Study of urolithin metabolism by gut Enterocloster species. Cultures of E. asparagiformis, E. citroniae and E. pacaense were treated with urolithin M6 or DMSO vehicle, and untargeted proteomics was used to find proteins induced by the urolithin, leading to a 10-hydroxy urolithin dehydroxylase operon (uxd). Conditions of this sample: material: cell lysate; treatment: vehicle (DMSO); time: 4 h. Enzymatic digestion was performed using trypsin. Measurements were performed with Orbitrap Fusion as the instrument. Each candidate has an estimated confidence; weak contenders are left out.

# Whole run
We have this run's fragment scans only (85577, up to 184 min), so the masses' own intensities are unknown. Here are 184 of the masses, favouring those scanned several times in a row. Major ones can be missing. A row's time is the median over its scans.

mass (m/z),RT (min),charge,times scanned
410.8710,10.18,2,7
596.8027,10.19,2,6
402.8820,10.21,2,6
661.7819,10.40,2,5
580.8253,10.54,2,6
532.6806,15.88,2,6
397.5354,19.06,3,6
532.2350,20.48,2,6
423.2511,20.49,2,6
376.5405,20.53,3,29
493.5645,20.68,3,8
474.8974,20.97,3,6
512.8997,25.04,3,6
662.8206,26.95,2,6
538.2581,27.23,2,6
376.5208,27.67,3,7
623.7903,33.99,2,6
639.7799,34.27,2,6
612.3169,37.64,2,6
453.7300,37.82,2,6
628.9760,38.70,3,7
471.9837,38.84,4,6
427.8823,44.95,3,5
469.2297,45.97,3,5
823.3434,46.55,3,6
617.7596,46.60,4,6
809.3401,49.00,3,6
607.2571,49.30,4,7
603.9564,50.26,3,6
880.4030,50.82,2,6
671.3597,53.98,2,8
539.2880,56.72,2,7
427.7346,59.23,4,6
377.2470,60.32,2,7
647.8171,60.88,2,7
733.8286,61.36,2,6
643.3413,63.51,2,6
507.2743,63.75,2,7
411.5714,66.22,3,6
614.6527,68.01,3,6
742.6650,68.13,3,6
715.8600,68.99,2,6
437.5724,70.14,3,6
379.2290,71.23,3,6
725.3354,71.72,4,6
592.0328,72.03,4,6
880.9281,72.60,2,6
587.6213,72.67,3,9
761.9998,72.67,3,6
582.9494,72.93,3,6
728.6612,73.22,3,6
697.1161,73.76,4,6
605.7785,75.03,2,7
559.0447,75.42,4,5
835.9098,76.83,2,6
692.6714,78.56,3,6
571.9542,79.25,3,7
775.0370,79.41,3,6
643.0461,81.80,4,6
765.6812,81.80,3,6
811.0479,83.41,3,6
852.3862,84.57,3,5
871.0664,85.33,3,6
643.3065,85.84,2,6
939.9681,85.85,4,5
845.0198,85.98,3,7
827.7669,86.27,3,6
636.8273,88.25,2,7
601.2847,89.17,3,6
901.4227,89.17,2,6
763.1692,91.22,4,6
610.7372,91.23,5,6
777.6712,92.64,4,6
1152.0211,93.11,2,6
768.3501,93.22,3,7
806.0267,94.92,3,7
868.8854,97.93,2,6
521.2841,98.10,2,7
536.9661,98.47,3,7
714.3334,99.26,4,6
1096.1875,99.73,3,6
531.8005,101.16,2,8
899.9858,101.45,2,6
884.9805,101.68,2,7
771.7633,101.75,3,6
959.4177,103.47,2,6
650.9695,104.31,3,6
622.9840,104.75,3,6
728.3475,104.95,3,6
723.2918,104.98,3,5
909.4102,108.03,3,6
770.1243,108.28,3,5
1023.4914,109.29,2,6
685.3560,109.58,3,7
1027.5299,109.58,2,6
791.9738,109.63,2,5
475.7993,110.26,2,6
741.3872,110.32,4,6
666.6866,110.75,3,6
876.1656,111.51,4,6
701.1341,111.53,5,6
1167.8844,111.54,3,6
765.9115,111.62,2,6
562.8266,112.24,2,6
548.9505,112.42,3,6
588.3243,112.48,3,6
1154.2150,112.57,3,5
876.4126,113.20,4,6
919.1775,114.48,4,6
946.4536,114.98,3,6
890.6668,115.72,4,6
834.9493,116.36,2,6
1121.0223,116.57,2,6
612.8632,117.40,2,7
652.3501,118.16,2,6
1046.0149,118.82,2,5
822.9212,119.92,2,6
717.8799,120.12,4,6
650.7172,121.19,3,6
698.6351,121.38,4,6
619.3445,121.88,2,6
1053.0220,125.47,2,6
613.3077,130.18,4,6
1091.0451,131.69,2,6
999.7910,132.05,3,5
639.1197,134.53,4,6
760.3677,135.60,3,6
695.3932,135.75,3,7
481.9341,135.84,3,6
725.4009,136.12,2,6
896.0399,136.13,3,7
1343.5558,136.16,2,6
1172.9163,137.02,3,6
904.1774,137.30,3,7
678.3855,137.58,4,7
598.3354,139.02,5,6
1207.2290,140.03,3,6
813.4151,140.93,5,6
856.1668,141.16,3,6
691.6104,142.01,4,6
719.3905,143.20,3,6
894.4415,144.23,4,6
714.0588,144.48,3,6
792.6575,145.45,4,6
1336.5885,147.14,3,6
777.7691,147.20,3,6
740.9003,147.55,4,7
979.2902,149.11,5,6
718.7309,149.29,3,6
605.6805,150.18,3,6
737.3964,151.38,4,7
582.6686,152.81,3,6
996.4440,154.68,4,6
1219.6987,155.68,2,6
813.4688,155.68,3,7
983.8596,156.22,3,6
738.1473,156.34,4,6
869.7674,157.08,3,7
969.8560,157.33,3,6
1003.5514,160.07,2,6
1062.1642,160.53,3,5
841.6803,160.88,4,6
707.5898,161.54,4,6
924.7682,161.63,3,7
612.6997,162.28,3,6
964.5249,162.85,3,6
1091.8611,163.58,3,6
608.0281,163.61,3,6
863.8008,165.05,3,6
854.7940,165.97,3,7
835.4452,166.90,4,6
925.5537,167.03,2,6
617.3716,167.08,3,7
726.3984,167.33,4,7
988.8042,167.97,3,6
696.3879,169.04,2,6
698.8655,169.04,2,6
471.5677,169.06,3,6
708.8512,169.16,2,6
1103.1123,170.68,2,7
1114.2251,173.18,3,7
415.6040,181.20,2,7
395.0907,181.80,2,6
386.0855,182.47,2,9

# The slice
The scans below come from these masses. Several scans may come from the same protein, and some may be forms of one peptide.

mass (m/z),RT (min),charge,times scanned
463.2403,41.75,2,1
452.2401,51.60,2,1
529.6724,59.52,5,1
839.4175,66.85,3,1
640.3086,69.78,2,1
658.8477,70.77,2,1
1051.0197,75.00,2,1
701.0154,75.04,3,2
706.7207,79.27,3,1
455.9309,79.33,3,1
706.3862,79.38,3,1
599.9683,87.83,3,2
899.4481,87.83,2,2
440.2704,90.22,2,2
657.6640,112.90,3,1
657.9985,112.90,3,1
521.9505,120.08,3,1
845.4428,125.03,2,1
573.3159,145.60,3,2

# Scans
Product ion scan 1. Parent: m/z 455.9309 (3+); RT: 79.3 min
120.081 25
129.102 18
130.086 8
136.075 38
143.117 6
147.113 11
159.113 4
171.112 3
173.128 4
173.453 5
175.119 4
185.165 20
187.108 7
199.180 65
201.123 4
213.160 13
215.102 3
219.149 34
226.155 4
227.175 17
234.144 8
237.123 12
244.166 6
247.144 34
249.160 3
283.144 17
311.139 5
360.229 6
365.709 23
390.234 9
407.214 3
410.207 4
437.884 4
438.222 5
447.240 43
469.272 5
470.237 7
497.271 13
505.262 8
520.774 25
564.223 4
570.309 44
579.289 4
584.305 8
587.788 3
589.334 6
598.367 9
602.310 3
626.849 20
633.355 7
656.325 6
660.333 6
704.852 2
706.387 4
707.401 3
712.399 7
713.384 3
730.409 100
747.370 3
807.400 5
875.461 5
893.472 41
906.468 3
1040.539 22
Fragment ions: [(120.081, "imm. F"), (129.102, "y1-18"), (130.086, "y1-17"), (136.075, "imm. Y"), (147.113, "y1"), (185.165, "internal IV-28"), (187.108, "y4-17^2+"), (199.180, "a2"), (213.160, "internal IV"), (219.149, "internal VF-28"), (226.155, "internal PK"), (227.175, "b2"), (234.144, "y2"), (247.144, "internal VF"), (283.144, "internal FY-28"), (311.139, "internal FY"), (360.229, "internal IVF"), (365.709, "y7^2+"), (390.234, "y4"), (410.207, "internal VFY"), (447.240, "y8^2+"), (497.271, "internal PKDGV"), (505.262, "y5"), (520.774, "y9^2+"), (570.309, "y10^2+"), (584.305, "internal PKDGVS"), (626.849, "y11^2+"), (633.355, "y6"), (712.399, "y7-18"), (713.384, "y7-17"), (730.409, "y7"), (875.461, "y8-18"), (893.472, "y8"), (1040.539, "y9")]
Top candidate: IIVFYPKDGVSK - 99%

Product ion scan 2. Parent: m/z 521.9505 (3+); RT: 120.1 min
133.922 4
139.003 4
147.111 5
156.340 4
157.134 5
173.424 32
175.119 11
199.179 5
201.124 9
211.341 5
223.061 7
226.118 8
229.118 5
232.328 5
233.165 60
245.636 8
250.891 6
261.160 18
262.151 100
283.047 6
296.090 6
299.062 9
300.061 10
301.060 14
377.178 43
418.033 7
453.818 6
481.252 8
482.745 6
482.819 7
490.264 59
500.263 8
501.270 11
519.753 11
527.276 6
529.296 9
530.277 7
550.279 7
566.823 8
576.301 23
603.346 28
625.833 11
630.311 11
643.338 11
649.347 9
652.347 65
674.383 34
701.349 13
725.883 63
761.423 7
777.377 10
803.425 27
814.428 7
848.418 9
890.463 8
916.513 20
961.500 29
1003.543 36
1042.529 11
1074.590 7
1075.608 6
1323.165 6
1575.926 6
Fragment ions: [(175.119, "y1"), (201.124, "internal SL"), (229.118, "internal LD"), (233.165, "a2"), (245.636, "y4^2+"), (261.160, "b2"), (262.151, "y2"), (377.178, "y3"), (481.252, "b9^2+"), (490.264, "y4"), (603.346, "y5"), (643.338, "b12-17^2+"), (652.347, "y12^2+"), (674.383, "y6"), (725.883, "y13^2+"), (761.423, "b7"), (803.425, "y7"), (890.463, "b8"), (916.513, "y8"), (961.500, "b9"), (1003.543, "y9"), (1074.590, "b10")]
Top candidate: LFGDKSLEALLDSR - 99%

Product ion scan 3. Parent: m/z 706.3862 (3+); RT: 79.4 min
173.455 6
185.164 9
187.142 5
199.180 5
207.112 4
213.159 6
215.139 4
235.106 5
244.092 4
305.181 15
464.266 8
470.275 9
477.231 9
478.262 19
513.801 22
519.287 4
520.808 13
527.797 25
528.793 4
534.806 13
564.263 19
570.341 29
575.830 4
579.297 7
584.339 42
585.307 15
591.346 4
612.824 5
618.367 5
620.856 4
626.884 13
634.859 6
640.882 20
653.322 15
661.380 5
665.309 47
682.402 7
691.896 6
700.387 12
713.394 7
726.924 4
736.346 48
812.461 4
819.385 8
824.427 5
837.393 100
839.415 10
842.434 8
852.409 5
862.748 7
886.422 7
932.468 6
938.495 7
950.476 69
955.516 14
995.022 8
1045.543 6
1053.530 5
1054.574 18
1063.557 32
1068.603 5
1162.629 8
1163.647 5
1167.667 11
Fragment ions: [(185.164, "internal IV-28"), (187.142, "internal LT-28"), (213.159, "internal IV"), (215.139, "internal LT"), (305.181, "y3"), (470.275, "b4"), (477.231, "y5"), (478.262, "b8^2+"), (519.287, "b9-17^2+"), (527.797, "b9^2+"), (564.263, "y6"), (575.830, "b10-17^2+"), (584.339, "b10^2+"), (640.882, "b11^2+"), (665.309, "y7"), (682.402, "b12-18^2+"), (700.387, "precursor-18^3+"), (713.394, "b6"), (726.924, "b13^2+"), (736.346, "y8"), (819.385, "y9-18"), (824.427, "b7-18"), (837.393, "y9"), (842.434, "b7"), (932.468, "y10-18"), (938.495, "b8-17"), (950.476, "y10"), (955.516, "b8"), (995.022, "y19^2+"), (1045.543, "y11-18"), (1063.557, "y11"), (1162.629, "y12"), (1167.667, "b10")]
Top candidate: KNQVDKEIVILTATSGDTGK - 99%

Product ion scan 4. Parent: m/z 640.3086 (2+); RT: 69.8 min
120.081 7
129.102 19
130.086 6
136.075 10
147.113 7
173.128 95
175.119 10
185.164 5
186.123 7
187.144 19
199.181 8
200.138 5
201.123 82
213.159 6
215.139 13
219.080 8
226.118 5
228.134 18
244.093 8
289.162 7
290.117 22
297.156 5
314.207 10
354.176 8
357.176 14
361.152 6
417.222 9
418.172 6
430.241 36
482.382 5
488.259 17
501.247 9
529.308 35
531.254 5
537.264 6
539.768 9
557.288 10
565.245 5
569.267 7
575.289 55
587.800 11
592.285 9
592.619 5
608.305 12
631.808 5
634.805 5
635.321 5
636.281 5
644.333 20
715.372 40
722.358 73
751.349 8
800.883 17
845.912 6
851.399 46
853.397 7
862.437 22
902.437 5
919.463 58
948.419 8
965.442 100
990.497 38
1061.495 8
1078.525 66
Fragment ions: [(120.081, "imm. F"), (175.119, "y1"), (226.118, "b3-64"), (290.117, "b3"), (297.156, "b4-64"), (354.176, "b5-64"), (361.152, "b4"), (418.172, "b5"), (430.241, "y4"), (501.247, "b6-64"), (529.308, "y5"), (565.245, "b6"), (569.267, "y11^2+"), (608.305, "precursor-64^2+"), (636.281, "b7"), (644.333, "y6"), (715.372, "y7"), (862.437, "y8"), (902.437, "y9-17"), (919.463, "y9"), (990.497, "y10")]
Top candidate: AAM(+15.99)AGFADVPGTR - 99%
Probable second peptide in the scan: TVINEFSAQNR (2+), giving b2 201.123, y2 289.162, b3 314.207, y3 417.222, y4 488.259, b5 557.288, y5 575.289, y6 722.358, y7 851.399, y8 965.442, y9 1078.525

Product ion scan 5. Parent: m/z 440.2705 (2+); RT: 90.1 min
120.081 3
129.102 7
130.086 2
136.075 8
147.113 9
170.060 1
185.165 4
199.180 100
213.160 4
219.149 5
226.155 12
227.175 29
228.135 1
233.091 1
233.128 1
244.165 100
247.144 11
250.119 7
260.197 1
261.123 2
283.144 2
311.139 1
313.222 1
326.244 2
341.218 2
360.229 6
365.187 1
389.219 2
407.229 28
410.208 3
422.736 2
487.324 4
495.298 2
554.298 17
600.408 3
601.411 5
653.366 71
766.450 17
Relative to scan 1, the neutral mass is about 486.24 Da lighter. The peaks in common include that scan's b2 and y1. Shifted by that mass: scan 1's y7 to 244.165 (y2 here), y8 to 407.229 (y3 here), y9 to 554.298 (y4 here).
Fragment ions: [(120.081, "imm. F"), (129.102, "y1-18"), (130.086, "y1-17"), (136.075, "imm. Y"), (147.113, "y1"), (185.165, "internal IV-28"), (199.180, "a2"), (213.160, "internal IV"), (219.149, "internal VF-28"), (226.155, "y2-18"), (227.175, "b2"), (233.128, "internal YP-28"), (244.165, "y2"), (247.144, "internal VF"), (261.123, "internal YP"), (283.144, "internal FY-28"), (311.139, "internal FY"), (326.244, "b3"), (360.229, "internal IVF"), (389.219, "y3-18"), (407.229, "y3"), (410.208, "internal VFY"), (554.298, "y4"), (653.366, "y5"), (766.450, "y6")]
Top candidate: IIVFYPK - 99%

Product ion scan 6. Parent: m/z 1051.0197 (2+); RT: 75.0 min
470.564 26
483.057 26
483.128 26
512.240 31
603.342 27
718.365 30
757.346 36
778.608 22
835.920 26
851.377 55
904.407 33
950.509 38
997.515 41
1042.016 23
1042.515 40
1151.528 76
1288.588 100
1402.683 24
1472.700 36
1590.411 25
Fragment ions: [(512.240, "b6-18"), (603.342, "y6"), (718.365, "y7"), (835.920, "y16^2+"), (950.509, "b10"), (1042.016, "precursor-18^2+"), (1042.515, "precursor-17^2+"), (1151.528, "y11"), (1288.588, "y12"), (1472.700, "y14")]
Top candidate: GANTSVVAIHGNFDDAQTGVK - 90%

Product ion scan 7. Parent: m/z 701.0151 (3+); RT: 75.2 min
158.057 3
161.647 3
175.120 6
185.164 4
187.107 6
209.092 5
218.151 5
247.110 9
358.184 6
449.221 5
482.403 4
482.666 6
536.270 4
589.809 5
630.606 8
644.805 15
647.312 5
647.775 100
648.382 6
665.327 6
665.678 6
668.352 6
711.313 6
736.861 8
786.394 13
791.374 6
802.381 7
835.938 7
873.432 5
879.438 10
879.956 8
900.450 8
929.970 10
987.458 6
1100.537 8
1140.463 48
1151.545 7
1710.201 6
Fragment ions: [(644.805, "y12^2+"), (736.861, "y14^2+"), (786.394, "y15^2+"), (835.938, "y16^2+"), (879.438, "y17^2+"), (929.970, "y18^2+"), (1151.545, "y11")]
Top candidate: GANTSVVAIHGNFDDAQTGVK - 90%

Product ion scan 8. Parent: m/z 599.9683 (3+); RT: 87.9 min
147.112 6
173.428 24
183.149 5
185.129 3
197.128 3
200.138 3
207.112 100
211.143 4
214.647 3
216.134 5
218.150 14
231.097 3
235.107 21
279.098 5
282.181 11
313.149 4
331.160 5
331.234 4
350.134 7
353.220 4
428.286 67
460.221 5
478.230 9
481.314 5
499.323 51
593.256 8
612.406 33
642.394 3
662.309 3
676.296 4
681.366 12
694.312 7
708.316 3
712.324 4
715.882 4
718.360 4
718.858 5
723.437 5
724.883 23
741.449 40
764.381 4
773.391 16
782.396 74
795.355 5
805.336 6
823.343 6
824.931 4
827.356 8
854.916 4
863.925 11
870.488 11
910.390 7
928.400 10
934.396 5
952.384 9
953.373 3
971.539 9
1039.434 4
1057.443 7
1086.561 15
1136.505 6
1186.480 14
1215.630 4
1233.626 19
Fragment ions: [(147.112, "y1"), (183.149, "internal PL-28"), (185.129, "internal IA"), (200.138, "y2-18"), (207.112, "a2"), (211.143, "internal PL"), (214.647, "y4^2+"), (216.134, "internal SK"), (218.150, "y2"), (231.097, "internal TE"), (235.107, "b2"), (279.098, "internal YD"), (282.181, "internal IAP"), (313.149, "internal DSK-18"), (331.160, "internal DSK"), (331.234, "y3"), (350.134, "b3"), (353.220, "internal APLA"), (428.286, "y4"), (478.230, "internal DSKF"), (499.323, "y5"), (612.406, "y6"), (681.366, "y12^2+"), (694.312, "b6-18"), (712.324, "b6"), (715.882, "y13-18^2+"), (723.437, "y7-18"), (724.883, "y13^2+"), (741.449, "y7"), (773.391, "y14-18^2+"), (782.396, "y14^2+"), (827.356, "b7"), (854.916, "y15-18^2+"), (863.925, "y15^2+"), (870.488, "y8"), (910.390, "b8-18"), (928.400, "b8"), (971.539, "y9"), (1039.434, "b9-18"), (1057.443, "b9"), (1086.561, "y10"), (1186.480, "b10"), (1215.630, "y11-18"), (1233.626, "y11")]
Top candidate: AYDSKFDTEEIAPLAK - 99%

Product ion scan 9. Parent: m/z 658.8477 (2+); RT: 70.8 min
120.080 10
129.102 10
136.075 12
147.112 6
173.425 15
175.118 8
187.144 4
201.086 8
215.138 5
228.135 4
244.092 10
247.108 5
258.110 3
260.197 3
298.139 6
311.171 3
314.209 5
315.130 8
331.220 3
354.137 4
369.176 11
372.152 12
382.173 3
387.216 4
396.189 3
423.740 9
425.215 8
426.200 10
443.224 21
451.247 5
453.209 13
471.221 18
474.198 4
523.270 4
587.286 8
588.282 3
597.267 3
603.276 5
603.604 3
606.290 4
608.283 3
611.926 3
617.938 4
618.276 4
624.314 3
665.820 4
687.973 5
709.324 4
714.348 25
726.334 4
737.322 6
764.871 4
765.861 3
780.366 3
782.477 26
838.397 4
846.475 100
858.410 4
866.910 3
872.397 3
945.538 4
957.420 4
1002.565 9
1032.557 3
Fragment ions: [(129.102, "y1-18"), (147.112, "y1"), (228.135, "internal AGV"), (244.092, "b3"), (258.110, "internal GEA"), (260.197, "y2"), (315.130, "b4"), (354.137, "b5-18"), (372.152, "b5"), (423.740, "y8^2+"), (443.224, "a6"), (453.209, "b6-18"), (471.221, "b6"), (474.198, "internal PASM(+15.99)A"), (587.286, "internal PASM(+15.99)AI"), (726.334, "b9"), (782.477, "y8-64"), (846.475, "y8"), (945.538, "y9"), (1002.565, "y10")]
Top candidate: GGEAGVPASM(+15.99)AILK - 99%

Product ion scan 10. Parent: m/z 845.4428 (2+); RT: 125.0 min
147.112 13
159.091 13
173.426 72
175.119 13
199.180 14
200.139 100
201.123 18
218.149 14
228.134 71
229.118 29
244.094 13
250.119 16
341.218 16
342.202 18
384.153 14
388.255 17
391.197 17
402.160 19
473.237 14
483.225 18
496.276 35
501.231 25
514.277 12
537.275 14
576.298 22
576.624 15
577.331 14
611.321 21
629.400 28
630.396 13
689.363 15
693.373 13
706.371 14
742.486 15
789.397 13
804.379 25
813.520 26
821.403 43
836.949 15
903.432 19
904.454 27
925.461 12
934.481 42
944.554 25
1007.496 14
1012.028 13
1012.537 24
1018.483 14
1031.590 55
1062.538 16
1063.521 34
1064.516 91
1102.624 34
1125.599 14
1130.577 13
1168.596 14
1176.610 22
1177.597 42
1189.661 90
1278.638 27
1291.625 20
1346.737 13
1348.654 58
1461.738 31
Fragment ions: [(147.112, "y1"), (200.139, "y2-18"), (201.123, "y2-17"), (218.149, "y2"), (244.094, "b3"), (384.153, "b5-18"), (388.255, "y4"), (402.160, "b5"), (473.237, "a6"), (483.225, "b6-18"), (501.231, "b6"), (629.400, "y6"), (742.486, "y7"), (813.520, "y8"), (944.554, "y9"), (1031.590, "y10"), (1102.624, "y11"), (1189.661, "y12")]
Top candidate: GGETGVSASMAILQGLAK - 99%

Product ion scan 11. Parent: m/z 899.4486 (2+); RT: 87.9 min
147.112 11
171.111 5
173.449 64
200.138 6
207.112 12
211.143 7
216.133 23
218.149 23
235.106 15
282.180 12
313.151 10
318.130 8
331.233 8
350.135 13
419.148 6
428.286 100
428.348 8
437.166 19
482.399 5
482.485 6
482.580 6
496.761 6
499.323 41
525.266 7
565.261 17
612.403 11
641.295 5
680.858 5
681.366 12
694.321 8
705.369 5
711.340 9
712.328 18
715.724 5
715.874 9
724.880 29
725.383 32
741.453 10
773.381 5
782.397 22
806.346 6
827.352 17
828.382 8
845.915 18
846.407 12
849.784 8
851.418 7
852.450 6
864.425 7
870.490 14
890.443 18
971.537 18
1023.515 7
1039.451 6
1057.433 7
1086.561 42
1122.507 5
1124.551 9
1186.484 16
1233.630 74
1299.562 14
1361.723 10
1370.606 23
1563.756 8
Same neutral mass as scan 8, in a different charge state and at about the same time. Shared peaks include that scan's y7, y8, y9, y10, y11, y12^2+, y13^2+ and y14^2+.
Fragment ions: [(147.112, "y1"), (200.138, "y2-18"), (207.112, "a2"), (211.143, "internal PL"), (216.133, "internal SK"), (218.149, "y2"), (235.106, "b2"), (282.180, "internal IAP"), (331.233, "y3"), (350.135, "b3"), (419.148, "b4-18"), (428.286, "y4"), (437.166, "b4"), (499.323, "y5"), (565.261, "b5"), (612.403, "y6"), (681.366, "y12^2+"), (694.321, "b6-18"), (712.328, "b6"), (715.874, "y13-18^2+"), (724.880, "y13^2+"), (725.383, "y13^2+ iso1"), (741.453, "y7"), (773.381, "y14-18^2+"), (782.397, "y14^2+"), (827.352, "b7"), (870.490, "y8"), (890.443, "precursor-18^2+"), (971.537, "y9"), (1057.433, "b9"), (1086.561, "y10"), (1186.484, "b10"), (1233.630, "y11"), (1299.562, "b11"), (1361.723, "y12"), (1370.606, "b12")]
Top candidate: AYDSKFDTEEIAPLAK - 99%

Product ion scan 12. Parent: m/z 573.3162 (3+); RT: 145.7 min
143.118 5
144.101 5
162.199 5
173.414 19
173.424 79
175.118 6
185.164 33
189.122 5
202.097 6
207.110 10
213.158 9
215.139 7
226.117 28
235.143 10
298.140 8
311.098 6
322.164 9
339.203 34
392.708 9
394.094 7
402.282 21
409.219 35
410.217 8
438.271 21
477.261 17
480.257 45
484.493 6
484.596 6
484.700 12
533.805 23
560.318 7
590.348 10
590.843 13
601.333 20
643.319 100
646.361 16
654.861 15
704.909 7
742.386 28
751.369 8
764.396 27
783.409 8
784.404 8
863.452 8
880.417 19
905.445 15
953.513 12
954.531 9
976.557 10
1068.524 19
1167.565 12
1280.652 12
Fragment ions: [(175.118, "y1"), (185.164, "a2"), (213.158, "b2"), (226.117, "internal PQ"), (322.164, "y5^2+"), (339.203, "internal PQI"), (409.219, "y3"), (438.271, "b4"), (480.257, "y4"), (601.333, "internal PQIVY"), (643.319, "y5"), (742.386, "y6"), (764.396, "internal PQIVYY"), (905.445, "y7"), (976.557, "b8"), (1068.524, "y8"), (1167.565, "y9"), (1280.652, "y10")]
Top candidate: LVPQIVYYVYAYAR - 99%
Probable second peptide in the scan: GTLHLNDEVEIIGIHEDVRK (4+), giving y3 402.282, b7 751.369, y6 783.409, b8 880.417, y8 953.513

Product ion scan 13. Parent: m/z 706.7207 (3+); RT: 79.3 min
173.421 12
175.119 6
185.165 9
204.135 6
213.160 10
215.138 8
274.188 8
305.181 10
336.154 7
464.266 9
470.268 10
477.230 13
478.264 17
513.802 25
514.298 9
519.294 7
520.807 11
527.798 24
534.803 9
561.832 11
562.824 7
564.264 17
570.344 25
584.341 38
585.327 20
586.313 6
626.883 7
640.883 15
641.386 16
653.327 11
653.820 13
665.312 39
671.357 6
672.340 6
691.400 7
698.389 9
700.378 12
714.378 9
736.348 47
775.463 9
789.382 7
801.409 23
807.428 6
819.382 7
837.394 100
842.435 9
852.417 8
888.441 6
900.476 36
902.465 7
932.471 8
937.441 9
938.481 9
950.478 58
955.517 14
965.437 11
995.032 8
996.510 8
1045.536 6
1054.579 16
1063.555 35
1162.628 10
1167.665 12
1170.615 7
Fragment ions: [(185.165, "internal IV-28"), (204.135, "y2"), (213.160, "internal IV"), (215.138, "internal LT"), (305.181, "y3"), (470.268, "b4"), (477.230, "y5"), (478.264, "b8^2+"), (519.294, "b9-17^2+"), (527.798, "b9^2+"), (564.264, "y6"), (584.341, "b10^2+"), (640.883, "b11^2+"), (641.386, "b11^2+ iso1"), (665.312, "y7"), (691.400, "b12^2+"), (700.378, "precursor-18^3+"), (736.348, "y8"), (819.382, "y9-18"), (837.394, "y9"), (842.435, "b7"), (932.471, "y10-18"), (938.481, "b8-17"), (950.478, "y10"), (955.517, "b8"), (995.032, "y19^2+"), (1045.536, "y11-18"), (1054.579, "b9"), (1063.555, "y11"), (1162.628, "y12"), (1167.665, "b10")]
Top candidate: KNQVDKEIVILTATSGDTGK selected as M+1 - 99%

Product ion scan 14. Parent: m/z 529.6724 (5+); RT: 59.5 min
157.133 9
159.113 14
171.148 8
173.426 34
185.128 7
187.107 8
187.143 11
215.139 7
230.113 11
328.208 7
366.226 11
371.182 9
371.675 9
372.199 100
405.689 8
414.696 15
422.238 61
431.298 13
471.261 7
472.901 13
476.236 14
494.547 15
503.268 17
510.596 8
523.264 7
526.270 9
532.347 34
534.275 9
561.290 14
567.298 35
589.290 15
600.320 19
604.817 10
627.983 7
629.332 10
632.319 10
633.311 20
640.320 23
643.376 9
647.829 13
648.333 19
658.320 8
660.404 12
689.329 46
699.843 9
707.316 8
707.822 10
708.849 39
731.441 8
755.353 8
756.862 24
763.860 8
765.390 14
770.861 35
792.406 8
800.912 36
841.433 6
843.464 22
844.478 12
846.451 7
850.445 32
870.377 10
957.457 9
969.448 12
Fragment ions: [(157.133, "internal AI-28"), (159.113, "internal SV-28"), (185.128, "internal AI"), (187.107, "internal SV"), (230.113, "b2"), (366.226, "y7^2+"), (371.182, "b7-18^2+"), (371.675, "b7-17^2+"), (414.696, "b8-18^2+"), (431.298, "y4"), (472.901, "y13^3+"), (510.596, "y14^3+"), (526.270, "precursor-17^5+"), (532.347, "y5"), (534.275, "y15^3+"), (567.298, "y16^3+"), (600.320, "y17^3+"), (629.332, "y18^3+"), (640.320, "y12^2+"), (643.376, "y6-17"), (658.320, "b6"), (660.404, "y6"), (699.843, "y13-18^2+"), (708.849, "y13^2+"), (731.441, "y7"), (765.390, "y14^2+"), (800.912, "y15^2+"), (841.433, "y16-18^2+"), (850.445, "y16^2+"), (957.457, "b18^2+")]
Top candidate: TQKGENTSVVAIHGNFDDAQTGVKK - 99%

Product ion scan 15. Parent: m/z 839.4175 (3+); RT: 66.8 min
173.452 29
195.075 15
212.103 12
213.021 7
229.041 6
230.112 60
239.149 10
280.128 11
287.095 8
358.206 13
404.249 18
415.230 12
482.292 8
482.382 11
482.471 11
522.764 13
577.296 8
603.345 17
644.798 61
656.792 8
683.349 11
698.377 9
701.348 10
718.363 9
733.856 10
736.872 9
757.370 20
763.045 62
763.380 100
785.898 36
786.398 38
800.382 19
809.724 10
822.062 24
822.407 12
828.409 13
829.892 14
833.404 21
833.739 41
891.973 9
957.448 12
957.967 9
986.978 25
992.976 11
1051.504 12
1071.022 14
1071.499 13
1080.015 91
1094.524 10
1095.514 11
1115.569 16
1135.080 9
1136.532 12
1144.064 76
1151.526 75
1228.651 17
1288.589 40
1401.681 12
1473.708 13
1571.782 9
Against scan 14, this peptide measures about 128.09 Da lighter. Shared peaks include scan 14's b2 and b18^2+. Moved by the same mass, divided by the ion's charge: that scan's y5 to 404.249 (y4 here), y7 to 603.345 (y6 here), y13^2+ to 644.798 (y12^2+ here), y14^2+ to 701.348 (y13^2+ here), y15^2+ to 736.872 (y14^2+ here).
Fragment ions: [(212.103, "b2-18"), (230.112, "b2"), (358.206, "b3"), (404.249, "y4"), (415.230, "b4"), (522.764, "b10^2+"), (603.345, "y6"), (644.798, "y12^2+"), (683.349, "b13^2+"), (701.348, "y13^2+"), (718.363, "y7"), (736.872, "y14^2+"), (763.045, "y22^3+"), (763.380, "y22^3+ iso1"), (786.398, "y15^2+"), (833.404, "y8"), (833.739, "precursor-17^3+"), (957.448, "b18^2+"), (986.978, "y19^2+"), (992.976, "b19^2+"), (1051.504, "y20^2+"), (1071.022, "y21-18^2+"), (1071.499, "y21-17^2+"), (1080.015, "y21^2+"), (1094.524, "y10"), (1115.569, "b11"), (1135.080, "y22-18^2+"), (1144.064, "y22^2+"), (1151.526, "y11"), (1228.651, "b12"), (1288.589, "y12"), (1401.681, "y13"), (1571.782, "y15")]
Top candidate: TQKGENTSVVAIHGNFDDAQTGVK - 99%

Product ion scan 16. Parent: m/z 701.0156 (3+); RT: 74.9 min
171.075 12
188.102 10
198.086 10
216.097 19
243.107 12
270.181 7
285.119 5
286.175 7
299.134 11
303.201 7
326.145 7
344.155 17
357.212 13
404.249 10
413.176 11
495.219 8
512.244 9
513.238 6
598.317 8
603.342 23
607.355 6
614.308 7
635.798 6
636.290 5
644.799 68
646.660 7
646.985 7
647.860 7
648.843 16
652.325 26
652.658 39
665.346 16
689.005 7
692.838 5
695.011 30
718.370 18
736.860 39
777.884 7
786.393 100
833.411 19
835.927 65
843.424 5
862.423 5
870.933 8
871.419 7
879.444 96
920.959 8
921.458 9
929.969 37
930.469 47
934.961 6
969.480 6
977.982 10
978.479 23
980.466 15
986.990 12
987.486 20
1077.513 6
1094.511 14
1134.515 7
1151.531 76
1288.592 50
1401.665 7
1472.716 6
Same neutral mass as scan 6, in a different charge state and at about the same time. The peaks in common include scan 6's y6, y7, y11, y12, y14 and y16^2+.
Fragment ions: [(188.102, "internal NT-28"), (198.086, "internal NT-18"), (216.097, "internal NT"), (243.107, "b3"), (270.181, "internal VVA"), (286.175, "y3-17"), (303.201, "y3"), (326.145, "b4-18"), (344.155, "b4"), (357.212, "internal SVVA"), (404.249, "y4"), (413.176, "b5-18"), (512.244, "b6-18"), (603.342, "y6"), (635.798, "y12-18^2+"), (636.290, "y12-17^2+"), (644.799, "y12^2+"), (695.011, "precursor-18^3+"), (718.370, "y7"), (736.860, "y14^2+"), (777.884, "y15-17^2+"), (786.393, "y15^2+"), (835.927, "y16^2+"), (870.933, "y17-17^2+"), (879.444, "y17^2+"), (920.959, "y18-18^2+"), (921.458, "y18-17^2+"), (929.969, "y18^2+"), (930.469, "y18^2+ iso1"), (978.479, "y19-17^2+"), (980.466, "y9"), (986.990, "y19^2+"), (987.486, "y19^2+ iso1"), (1094.511, "y10"), (1134.515, "y11-17"), (1151.531, "y11"), (1288.592, "y12"), (1401.665, "y13"), (1472.716, "y14")]
Top candidate: GANTSVVAIHGNFDDAQTGVK - 99%

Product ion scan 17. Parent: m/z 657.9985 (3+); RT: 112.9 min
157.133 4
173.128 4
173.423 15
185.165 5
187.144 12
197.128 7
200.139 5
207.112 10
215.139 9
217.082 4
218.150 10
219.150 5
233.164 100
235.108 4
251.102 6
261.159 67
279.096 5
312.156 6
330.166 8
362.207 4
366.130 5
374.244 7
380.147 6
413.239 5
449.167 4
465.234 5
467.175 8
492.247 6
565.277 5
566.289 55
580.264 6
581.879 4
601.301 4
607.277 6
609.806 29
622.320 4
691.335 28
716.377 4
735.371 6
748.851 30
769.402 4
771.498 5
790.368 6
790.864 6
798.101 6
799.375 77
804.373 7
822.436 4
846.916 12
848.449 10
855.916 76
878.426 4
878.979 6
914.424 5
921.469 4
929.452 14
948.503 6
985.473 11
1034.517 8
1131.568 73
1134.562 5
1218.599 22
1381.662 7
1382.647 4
Fragment ions: [(187.144, "internal LT-28"), (197.128, "internal LT-18"), (200.139, "y2-18"), (215.139, "internal LT"), (217.082, "internal TD"), (218.150, "y2"), (233.164, "a2"), (251.102, "internal YS"), (261.159, "b2"), (279.096, "internal DY"), (312.156, "internal LTD-18"), (330.166, "internal LTD"), (362.207, "internal FLT"), (366.130, "internal DYS"), (374.244, "b3"), (380.147, "internal TDY"), (467.175, "internal TDYS"), (492.247, "y4"), (566.289, "y10^2+"), (607.277, "y5"), (609.806, "y11^2+"), (691.335, "y12^2+"), (735.371, "y6"), (748.851, "y13^2+"), (790.368, "y14-18^2+"), (790.864, "y14-17^2+"), (799.375, "y14^2+"), (846.916, "y15-18^2+"), (848.449, "y7"), (855.916, "y15^2+"), (929.452, "y16^2+"), (1034.517, "y9"), (1131.568, "y10"), (1218.599, "y11"), (1381.662, "y12")]
Top candidate: LFLTDYSPGELKDC[+58.0055]IAK selected as M+1 - 90%

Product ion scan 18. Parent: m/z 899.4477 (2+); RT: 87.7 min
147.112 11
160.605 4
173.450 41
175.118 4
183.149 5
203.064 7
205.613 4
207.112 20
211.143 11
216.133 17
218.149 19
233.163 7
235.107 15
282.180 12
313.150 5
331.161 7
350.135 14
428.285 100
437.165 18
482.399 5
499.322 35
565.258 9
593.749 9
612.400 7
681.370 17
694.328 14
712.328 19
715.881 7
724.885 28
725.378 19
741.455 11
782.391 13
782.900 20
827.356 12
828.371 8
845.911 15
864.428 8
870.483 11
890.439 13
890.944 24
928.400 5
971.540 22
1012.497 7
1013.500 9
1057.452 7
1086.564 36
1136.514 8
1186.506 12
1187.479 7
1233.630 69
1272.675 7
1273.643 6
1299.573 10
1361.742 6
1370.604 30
The same precursor as scan 11 and at about the same time. Recurring here: scan 11's y8, y9, y10, y11, y12, y12^2+, y13^2+ and y14^2+.
Fragment ions: [(147.112, "y1"), (183.149, "internal PL-28"), (203.064, "internal DS"), (207.112, "a2"), (211.143, "internal PL"), (216.133, "internal SK"), (218.149, "y2"), (235.107, "b2"), (282.180, "internal IAP"), (313.150, "internal DSK-18"), (331.161, "internal DSK"), (350.135, "b3"), (428.285, "y4"), (437.165, "b4"), (499.322, "y5"), (565.258, "b5"), (593.749, "b10^2+"), (612.400, "y6"), (681.370, "y12^2+"), (694.328, "b6-18"), (712.328, "b6"), (715.881, "y13-18^2+"), (724.885, "y13^2+"), (741.455, "y7"), (782.391, "y14^2+"), (827.356, "b7"), (870.483, "y8"), (890.439, "precursor-18^2+"), (890.944, "precursor-17^2+"), (928.400, "b8"), (971.540, "y9"), (1057.452, "b9"), (1086.564, "y10"), (1233.630, "y11"), (1299.573, "b11"), (1361.742, "y12"), (1370.604, "b12")]
Top candidate: AYDSKFDTEEIAPLAK - 99%

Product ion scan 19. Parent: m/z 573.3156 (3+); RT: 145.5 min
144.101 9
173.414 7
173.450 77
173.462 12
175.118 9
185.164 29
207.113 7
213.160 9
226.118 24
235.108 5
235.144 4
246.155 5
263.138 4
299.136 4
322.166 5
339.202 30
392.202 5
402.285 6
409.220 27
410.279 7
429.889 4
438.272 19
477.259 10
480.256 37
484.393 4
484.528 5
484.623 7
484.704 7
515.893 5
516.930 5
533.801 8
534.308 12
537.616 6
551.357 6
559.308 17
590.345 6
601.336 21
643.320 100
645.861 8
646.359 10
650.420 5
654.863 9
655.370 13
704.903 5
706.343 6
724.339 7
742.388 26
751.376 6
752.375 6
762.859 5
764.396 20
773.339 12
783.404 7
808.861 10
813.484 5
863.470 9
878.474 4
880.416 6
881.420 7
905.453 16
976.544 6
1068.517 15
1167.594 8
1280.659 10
The same precursor as scan 12 and at about the same time. Recurring here: that scan's y3, y4, y5, y5^2+, y6, y7, y8 and y10.
Fragment ions: [(175.118, "y1"), (185.164, "a2"), (207.113, "internal YA-28"), (213.160, "b2"), (226.118, "internal PQ"), (235.108, "internal YA"), (235.144, "internal VY-28"), (246.155, "y2"), (263.138, "internal VY"), (322.166, "y5^2+"), (339.202, "internal PQI"), (409.220, "y3"), (410.279, "a4"), (438.272, "b4"), (480.256, "y4"), (551.357, "b5"), (601.336, "internal PQIVY"), (643.320, "y5"), (650.420, "b6"), (742.388, "y6"), (764.396, "internal PQIVYY"), (813.484, "b7"), (905.453, "y7"), (976.544, "b8"), (1068.517, "y8"), (1167.594, "y9"), (1280.659, "y10")]
Top candidate: LVPQIVYYVYAYAR - 99%

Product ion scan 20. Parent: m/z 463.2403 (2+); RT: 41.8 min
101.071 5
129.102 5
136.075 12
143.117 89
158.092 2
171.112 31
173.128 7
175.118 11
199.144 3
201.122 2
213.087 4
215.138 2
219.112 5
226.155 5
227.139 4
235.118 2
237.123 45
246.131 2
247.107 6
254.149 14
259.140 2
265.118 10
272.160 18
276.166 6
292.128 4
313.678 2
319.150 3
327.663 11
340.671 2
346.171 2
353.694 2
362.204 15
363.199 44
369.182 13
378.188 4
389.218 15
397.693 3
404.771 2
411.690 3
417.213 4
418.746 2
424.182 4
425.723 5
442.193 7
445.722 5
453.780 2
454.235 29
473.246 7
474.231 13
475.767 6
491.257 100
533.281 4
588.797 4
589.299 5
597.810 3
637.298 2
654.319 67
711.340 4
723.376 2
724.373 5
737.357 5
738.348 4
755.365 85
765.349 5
Fragment ions: [(101.071, "imm. Q"), (136.075, "imm. Y"), (143.117, "a2"), (158.092, "y1-17"), (171.112, "b2"), (175.118, "y1"), (215.138, "internal LT"), (237.123, "internal TY-28"), (246.131, "y4^2+"), (247.107, "internal TY-18"), (254.149, "b3-18"), (259.140, "y2-17"), (265.118, "internal TY"), (272.160, "b3"), (276.166, "y2"), (292.128, "internal YQ"), (319.150, "y5-17^2+"), (327.663, "y5^2+"), (346.171, "y3-17"), (363.199, "y3"), (369.182, "y6-18^2+"), (378.188, "y6^2+"), (417.213, "b4-18"), (425.723, "y7-18^2+"), (454.235, "precursor-18^2+"), (473.246, "y4-18"), (474.231, "y4-17"), (491.257, "y4"), (637.298, "y5-17"), (654.319, "y5"), (737.357, "y6-18"), (738.348, "y6-17"), (755.365, "y6")]
Top candidate: GLTYQSTR - 99%

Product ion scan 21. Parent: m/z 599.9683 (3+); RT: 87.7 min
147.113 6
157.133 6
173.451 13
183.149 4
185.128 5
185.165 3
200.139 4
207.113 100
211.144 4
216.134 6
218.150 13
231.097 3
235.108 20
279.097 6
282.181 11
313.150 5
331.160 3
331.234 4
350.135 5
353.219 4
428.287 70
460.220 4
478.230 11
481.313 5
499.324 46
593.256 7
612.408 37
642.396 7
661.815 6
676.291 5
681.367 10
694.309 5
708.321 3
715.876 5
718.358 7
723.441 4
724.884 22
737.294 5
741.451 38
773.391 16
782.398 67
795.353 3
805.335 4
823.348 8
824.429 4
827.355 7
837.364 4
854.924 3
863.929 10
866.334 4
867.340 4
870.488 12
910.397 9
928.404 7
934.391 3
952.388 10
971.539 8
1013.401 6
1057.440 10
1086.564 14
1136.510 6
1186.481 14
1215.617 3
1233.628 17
The same precursor as scan 8 and at about the same time. Recurring here: scan 8's y8, y9, y10, y11, y12^2+, y13^2+, y14^2+ and y15^2+.
Fragment ions: [(147.113, "y1"), (157.133, "internal IA-28"), (183.149, "internal PL-28"), (185.128, "internal IA"), (200.139, "y2-18"), (207.113, "a2"), (211.144, "internal PL"), (216.134, "internal SK"), (218.150, "y2"), (231.097, "internal TE"), (235.108, "b2"), (279.097, "internal YD"), (282.181, "internal IAP"), (313.150, "internal DSK-18"), (331.160, "internal DSK"), (331.234, "y3"), (350.135, "b3"), (353.219, "internal APLA"), (428.287, "y4"), (478.230, "internal DSKF"), (499.324, "y5"), (612.408, "y6"), (681.367, "y12^2+"), (715.876, "y13-18^2+"), (723.441, "y7-18"), (724.884, "y13^2+"), (741.451, "y7"), (773.391, "y14-18^2+"), (782.398, "y14^2+"), (827.355, "b7"), (854.924, "y15-18^2+"), (863.929, "y15^2+"), (870.488, "y8"), (910.397, "b8-18"), (928.404, "b8"), (971.539, "y9"), (1057.440, "b9"), (1086.564, "y10"), (1186.481, "b10"), (1215.617, "y11-18"), (1233.628, "y11")]
Top candidate: AYDSKFDTEEIAPLAK - 99%

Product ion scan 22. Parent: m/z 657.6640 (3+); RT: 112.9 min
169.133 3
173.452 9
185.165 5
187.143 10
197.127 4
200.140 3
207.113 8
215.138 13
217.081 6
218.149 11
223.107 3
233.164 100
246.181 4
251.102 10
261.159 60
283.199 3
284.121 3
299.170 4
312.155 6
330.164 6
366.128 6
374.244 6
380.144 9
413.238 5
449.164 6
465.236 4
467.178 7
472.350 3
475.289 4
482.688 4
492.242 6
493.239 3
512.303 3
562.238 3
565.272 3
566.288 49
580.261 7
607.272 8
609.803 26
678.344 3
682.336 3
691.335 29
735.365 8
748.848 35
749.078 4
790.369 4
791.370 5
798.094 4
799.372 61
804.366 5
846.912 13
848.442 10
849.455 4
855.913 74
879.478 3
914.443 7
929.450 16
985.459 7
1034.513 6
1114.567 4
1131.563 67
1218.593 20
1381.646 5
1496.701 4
Fragment ions: [(187.143, "internal LT-28"), (197.127, "internal LT-18"), (200.140, "y2-18"), (215.138, "internal LT"), (217.081, "internal TD"), (218.149, "y2"), (223.107, "internal YS-28"), (233.164, "a2"), (251.102, "internal YS"), (261.159, "b2"), (284.121, "internal PGE"), (312.155, "internal LTD-18"), (330.164, "internal LTD"), (366.128, "internal DYS"), (374.244, "b3"), (380.144, "internal TDY"), (467.178, "internal TDYS"), (475.289, "b4"), (492.242, "y4"), (566.288, "y10^2+"), (607.272, "y5"), (609.803, "y11^2+"), (682.336, "y12-18^2+"), (691.335, "y12^2+"), (735.365, "y6"), (748.848, "y13^2+"), (790.369, "y14-18^2+"), (799.372, "y14^2+"), (846.912, "y15-18^2+"), (848.442, "y7"), (855.913, "y15^2+"), (929.450, "y16^2+"), (1034.513, "y9"), (1131.563, "y10"), (1218.593, "y11"), (1381.646, "y12"), (1496.701, "y13")]
Top candidate: LFLTDYSPGELKDC[+58.0055]IAK - 90%

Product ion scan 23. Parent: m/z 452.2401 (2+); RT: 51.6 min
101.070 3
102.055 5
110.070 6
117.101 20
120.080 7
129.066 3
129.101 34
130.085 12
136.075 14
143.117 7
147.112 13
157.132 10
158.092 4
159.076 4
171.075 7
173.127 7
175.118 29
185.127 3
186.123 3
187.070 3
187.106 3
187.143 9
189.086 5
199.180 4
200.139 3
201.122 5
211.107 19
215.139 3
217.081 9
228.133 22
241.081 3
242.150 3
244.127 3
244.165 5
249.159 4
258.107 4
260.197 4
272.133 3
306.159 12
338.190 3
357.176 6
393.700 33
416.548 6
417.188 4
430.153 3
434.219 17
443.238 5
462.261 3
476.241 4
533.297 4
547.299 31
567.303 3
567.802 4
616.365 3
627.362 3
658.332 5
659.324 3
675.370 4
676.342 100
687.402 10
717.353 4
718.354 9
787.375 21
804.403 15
Fragment ions: [(101.070, "imm. Q"), (102.055, "imm. E"), (158.092, "y1-17"), (175.118, "y1"), (200.139, "a2"), (211.107, "b2-17"), (228.133, "b2"), (242.150, "internal LQ"), (258.107, "internal QE"), (306.159, "y2"), (357.176, "b3"), (393.700, "y6-18^2+"), (417.188, "y3-17"), (434.219, "y3"), (443.238, "precursor-18^2+"), (547.299, "y4"), (658.332, "y5-18"), (659.324, "y5-17"), (676.342, "y5"), (787.375, "y6-17"), (804.403, "y6")]
Top candidate: VQELQMR - 98%

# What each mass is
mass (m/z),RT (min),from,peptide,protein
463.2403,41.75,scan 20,GLTYQSTR,Threonine synthase (A0ABV2G243)
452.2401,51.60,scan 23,VQELQMR,Threonine synthase (A0ABV2G243)
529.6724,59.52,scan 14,TQKGENTSVVAIHGNFDDAQTGVKK,Threonine synthase (A0ABV2G243)
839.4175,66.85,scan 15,TQKGENTSVVAIHGNFDDAQTGVK,Threonine synthase (A0ABV2G243)
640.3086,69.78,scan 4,AAM(+15.99)AGFADVPGTR,Threonine synthase (A0ABV2G243)
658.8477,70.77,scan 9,GGEAGVPASM(+15.99)AILK,a variant or close relative of Threonine synthase (A0ABV2G243)
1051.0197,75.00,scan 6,GANTSVVAIHGNFDDAQTGVK,a variant or close relative of Threonine synthase (A0ABV2G243)
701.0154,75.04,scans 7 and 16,GANTSVVAIHGNFDDAQTGVK,a variant or close relative of Threonine synthase (A0ABV2G243)
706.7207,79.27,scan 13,KNQVDKEIVILTATSGDTGK selected as M+1,Threonine synthase (A0ABV2G243)
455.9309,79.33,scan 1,IIVFYPKDGVSK,Threonine synthase (A0ABV2G243)
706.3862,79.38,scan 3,KNQVDKEIVILTATSGDTGK,Threonine synthase (A0ABV2G243)
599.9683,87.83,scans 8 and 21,AYDSKFDTEEIAPLAK,Threonine synthase (A0ABV2G243)
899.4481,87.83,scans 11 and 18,AYDSKFDTEEIAPLAK,Threonine synthase (A0ABV2G243)
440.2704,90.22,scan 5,IIVFYPK,Threonine synthase (A0ABV2G243)
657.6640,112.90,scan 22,LFLTDYSPGELKDC[+58.0055]IAK,a variant or close relative of Threonine synthase (A0ABV2G243)
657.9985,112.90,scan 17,LFLTDYSPGELKDC[+58.0055]IAK selected as M+1,a variant or close relative of Threonine synthase (A0ABV2G243)
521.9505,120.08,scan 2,LFGDKSLEALLDSR,a variant or close relative of Threonine synthase (A0ABV2G243)
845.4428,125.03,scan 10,GGETGVSASMAILQGLAK,Threonine synthase (A0ABV2G243)
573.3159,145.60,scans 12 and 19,LVPQIVYYVYAYAR,a variant or close relative of Threonine synthase (A0ABV2G243)

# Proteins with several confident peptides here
- Scans 1, 2, 3, 4, 5, 6, 7, 8, 9, 10, 11, 12, 13, 14, 15, 16, 17, 18, 19, 20, 21, 22 and 23: 15 peptides of Threonine synthase (ABID13_004020, A0ABV2G243, Enterocloster citroniae) or of its close relatives.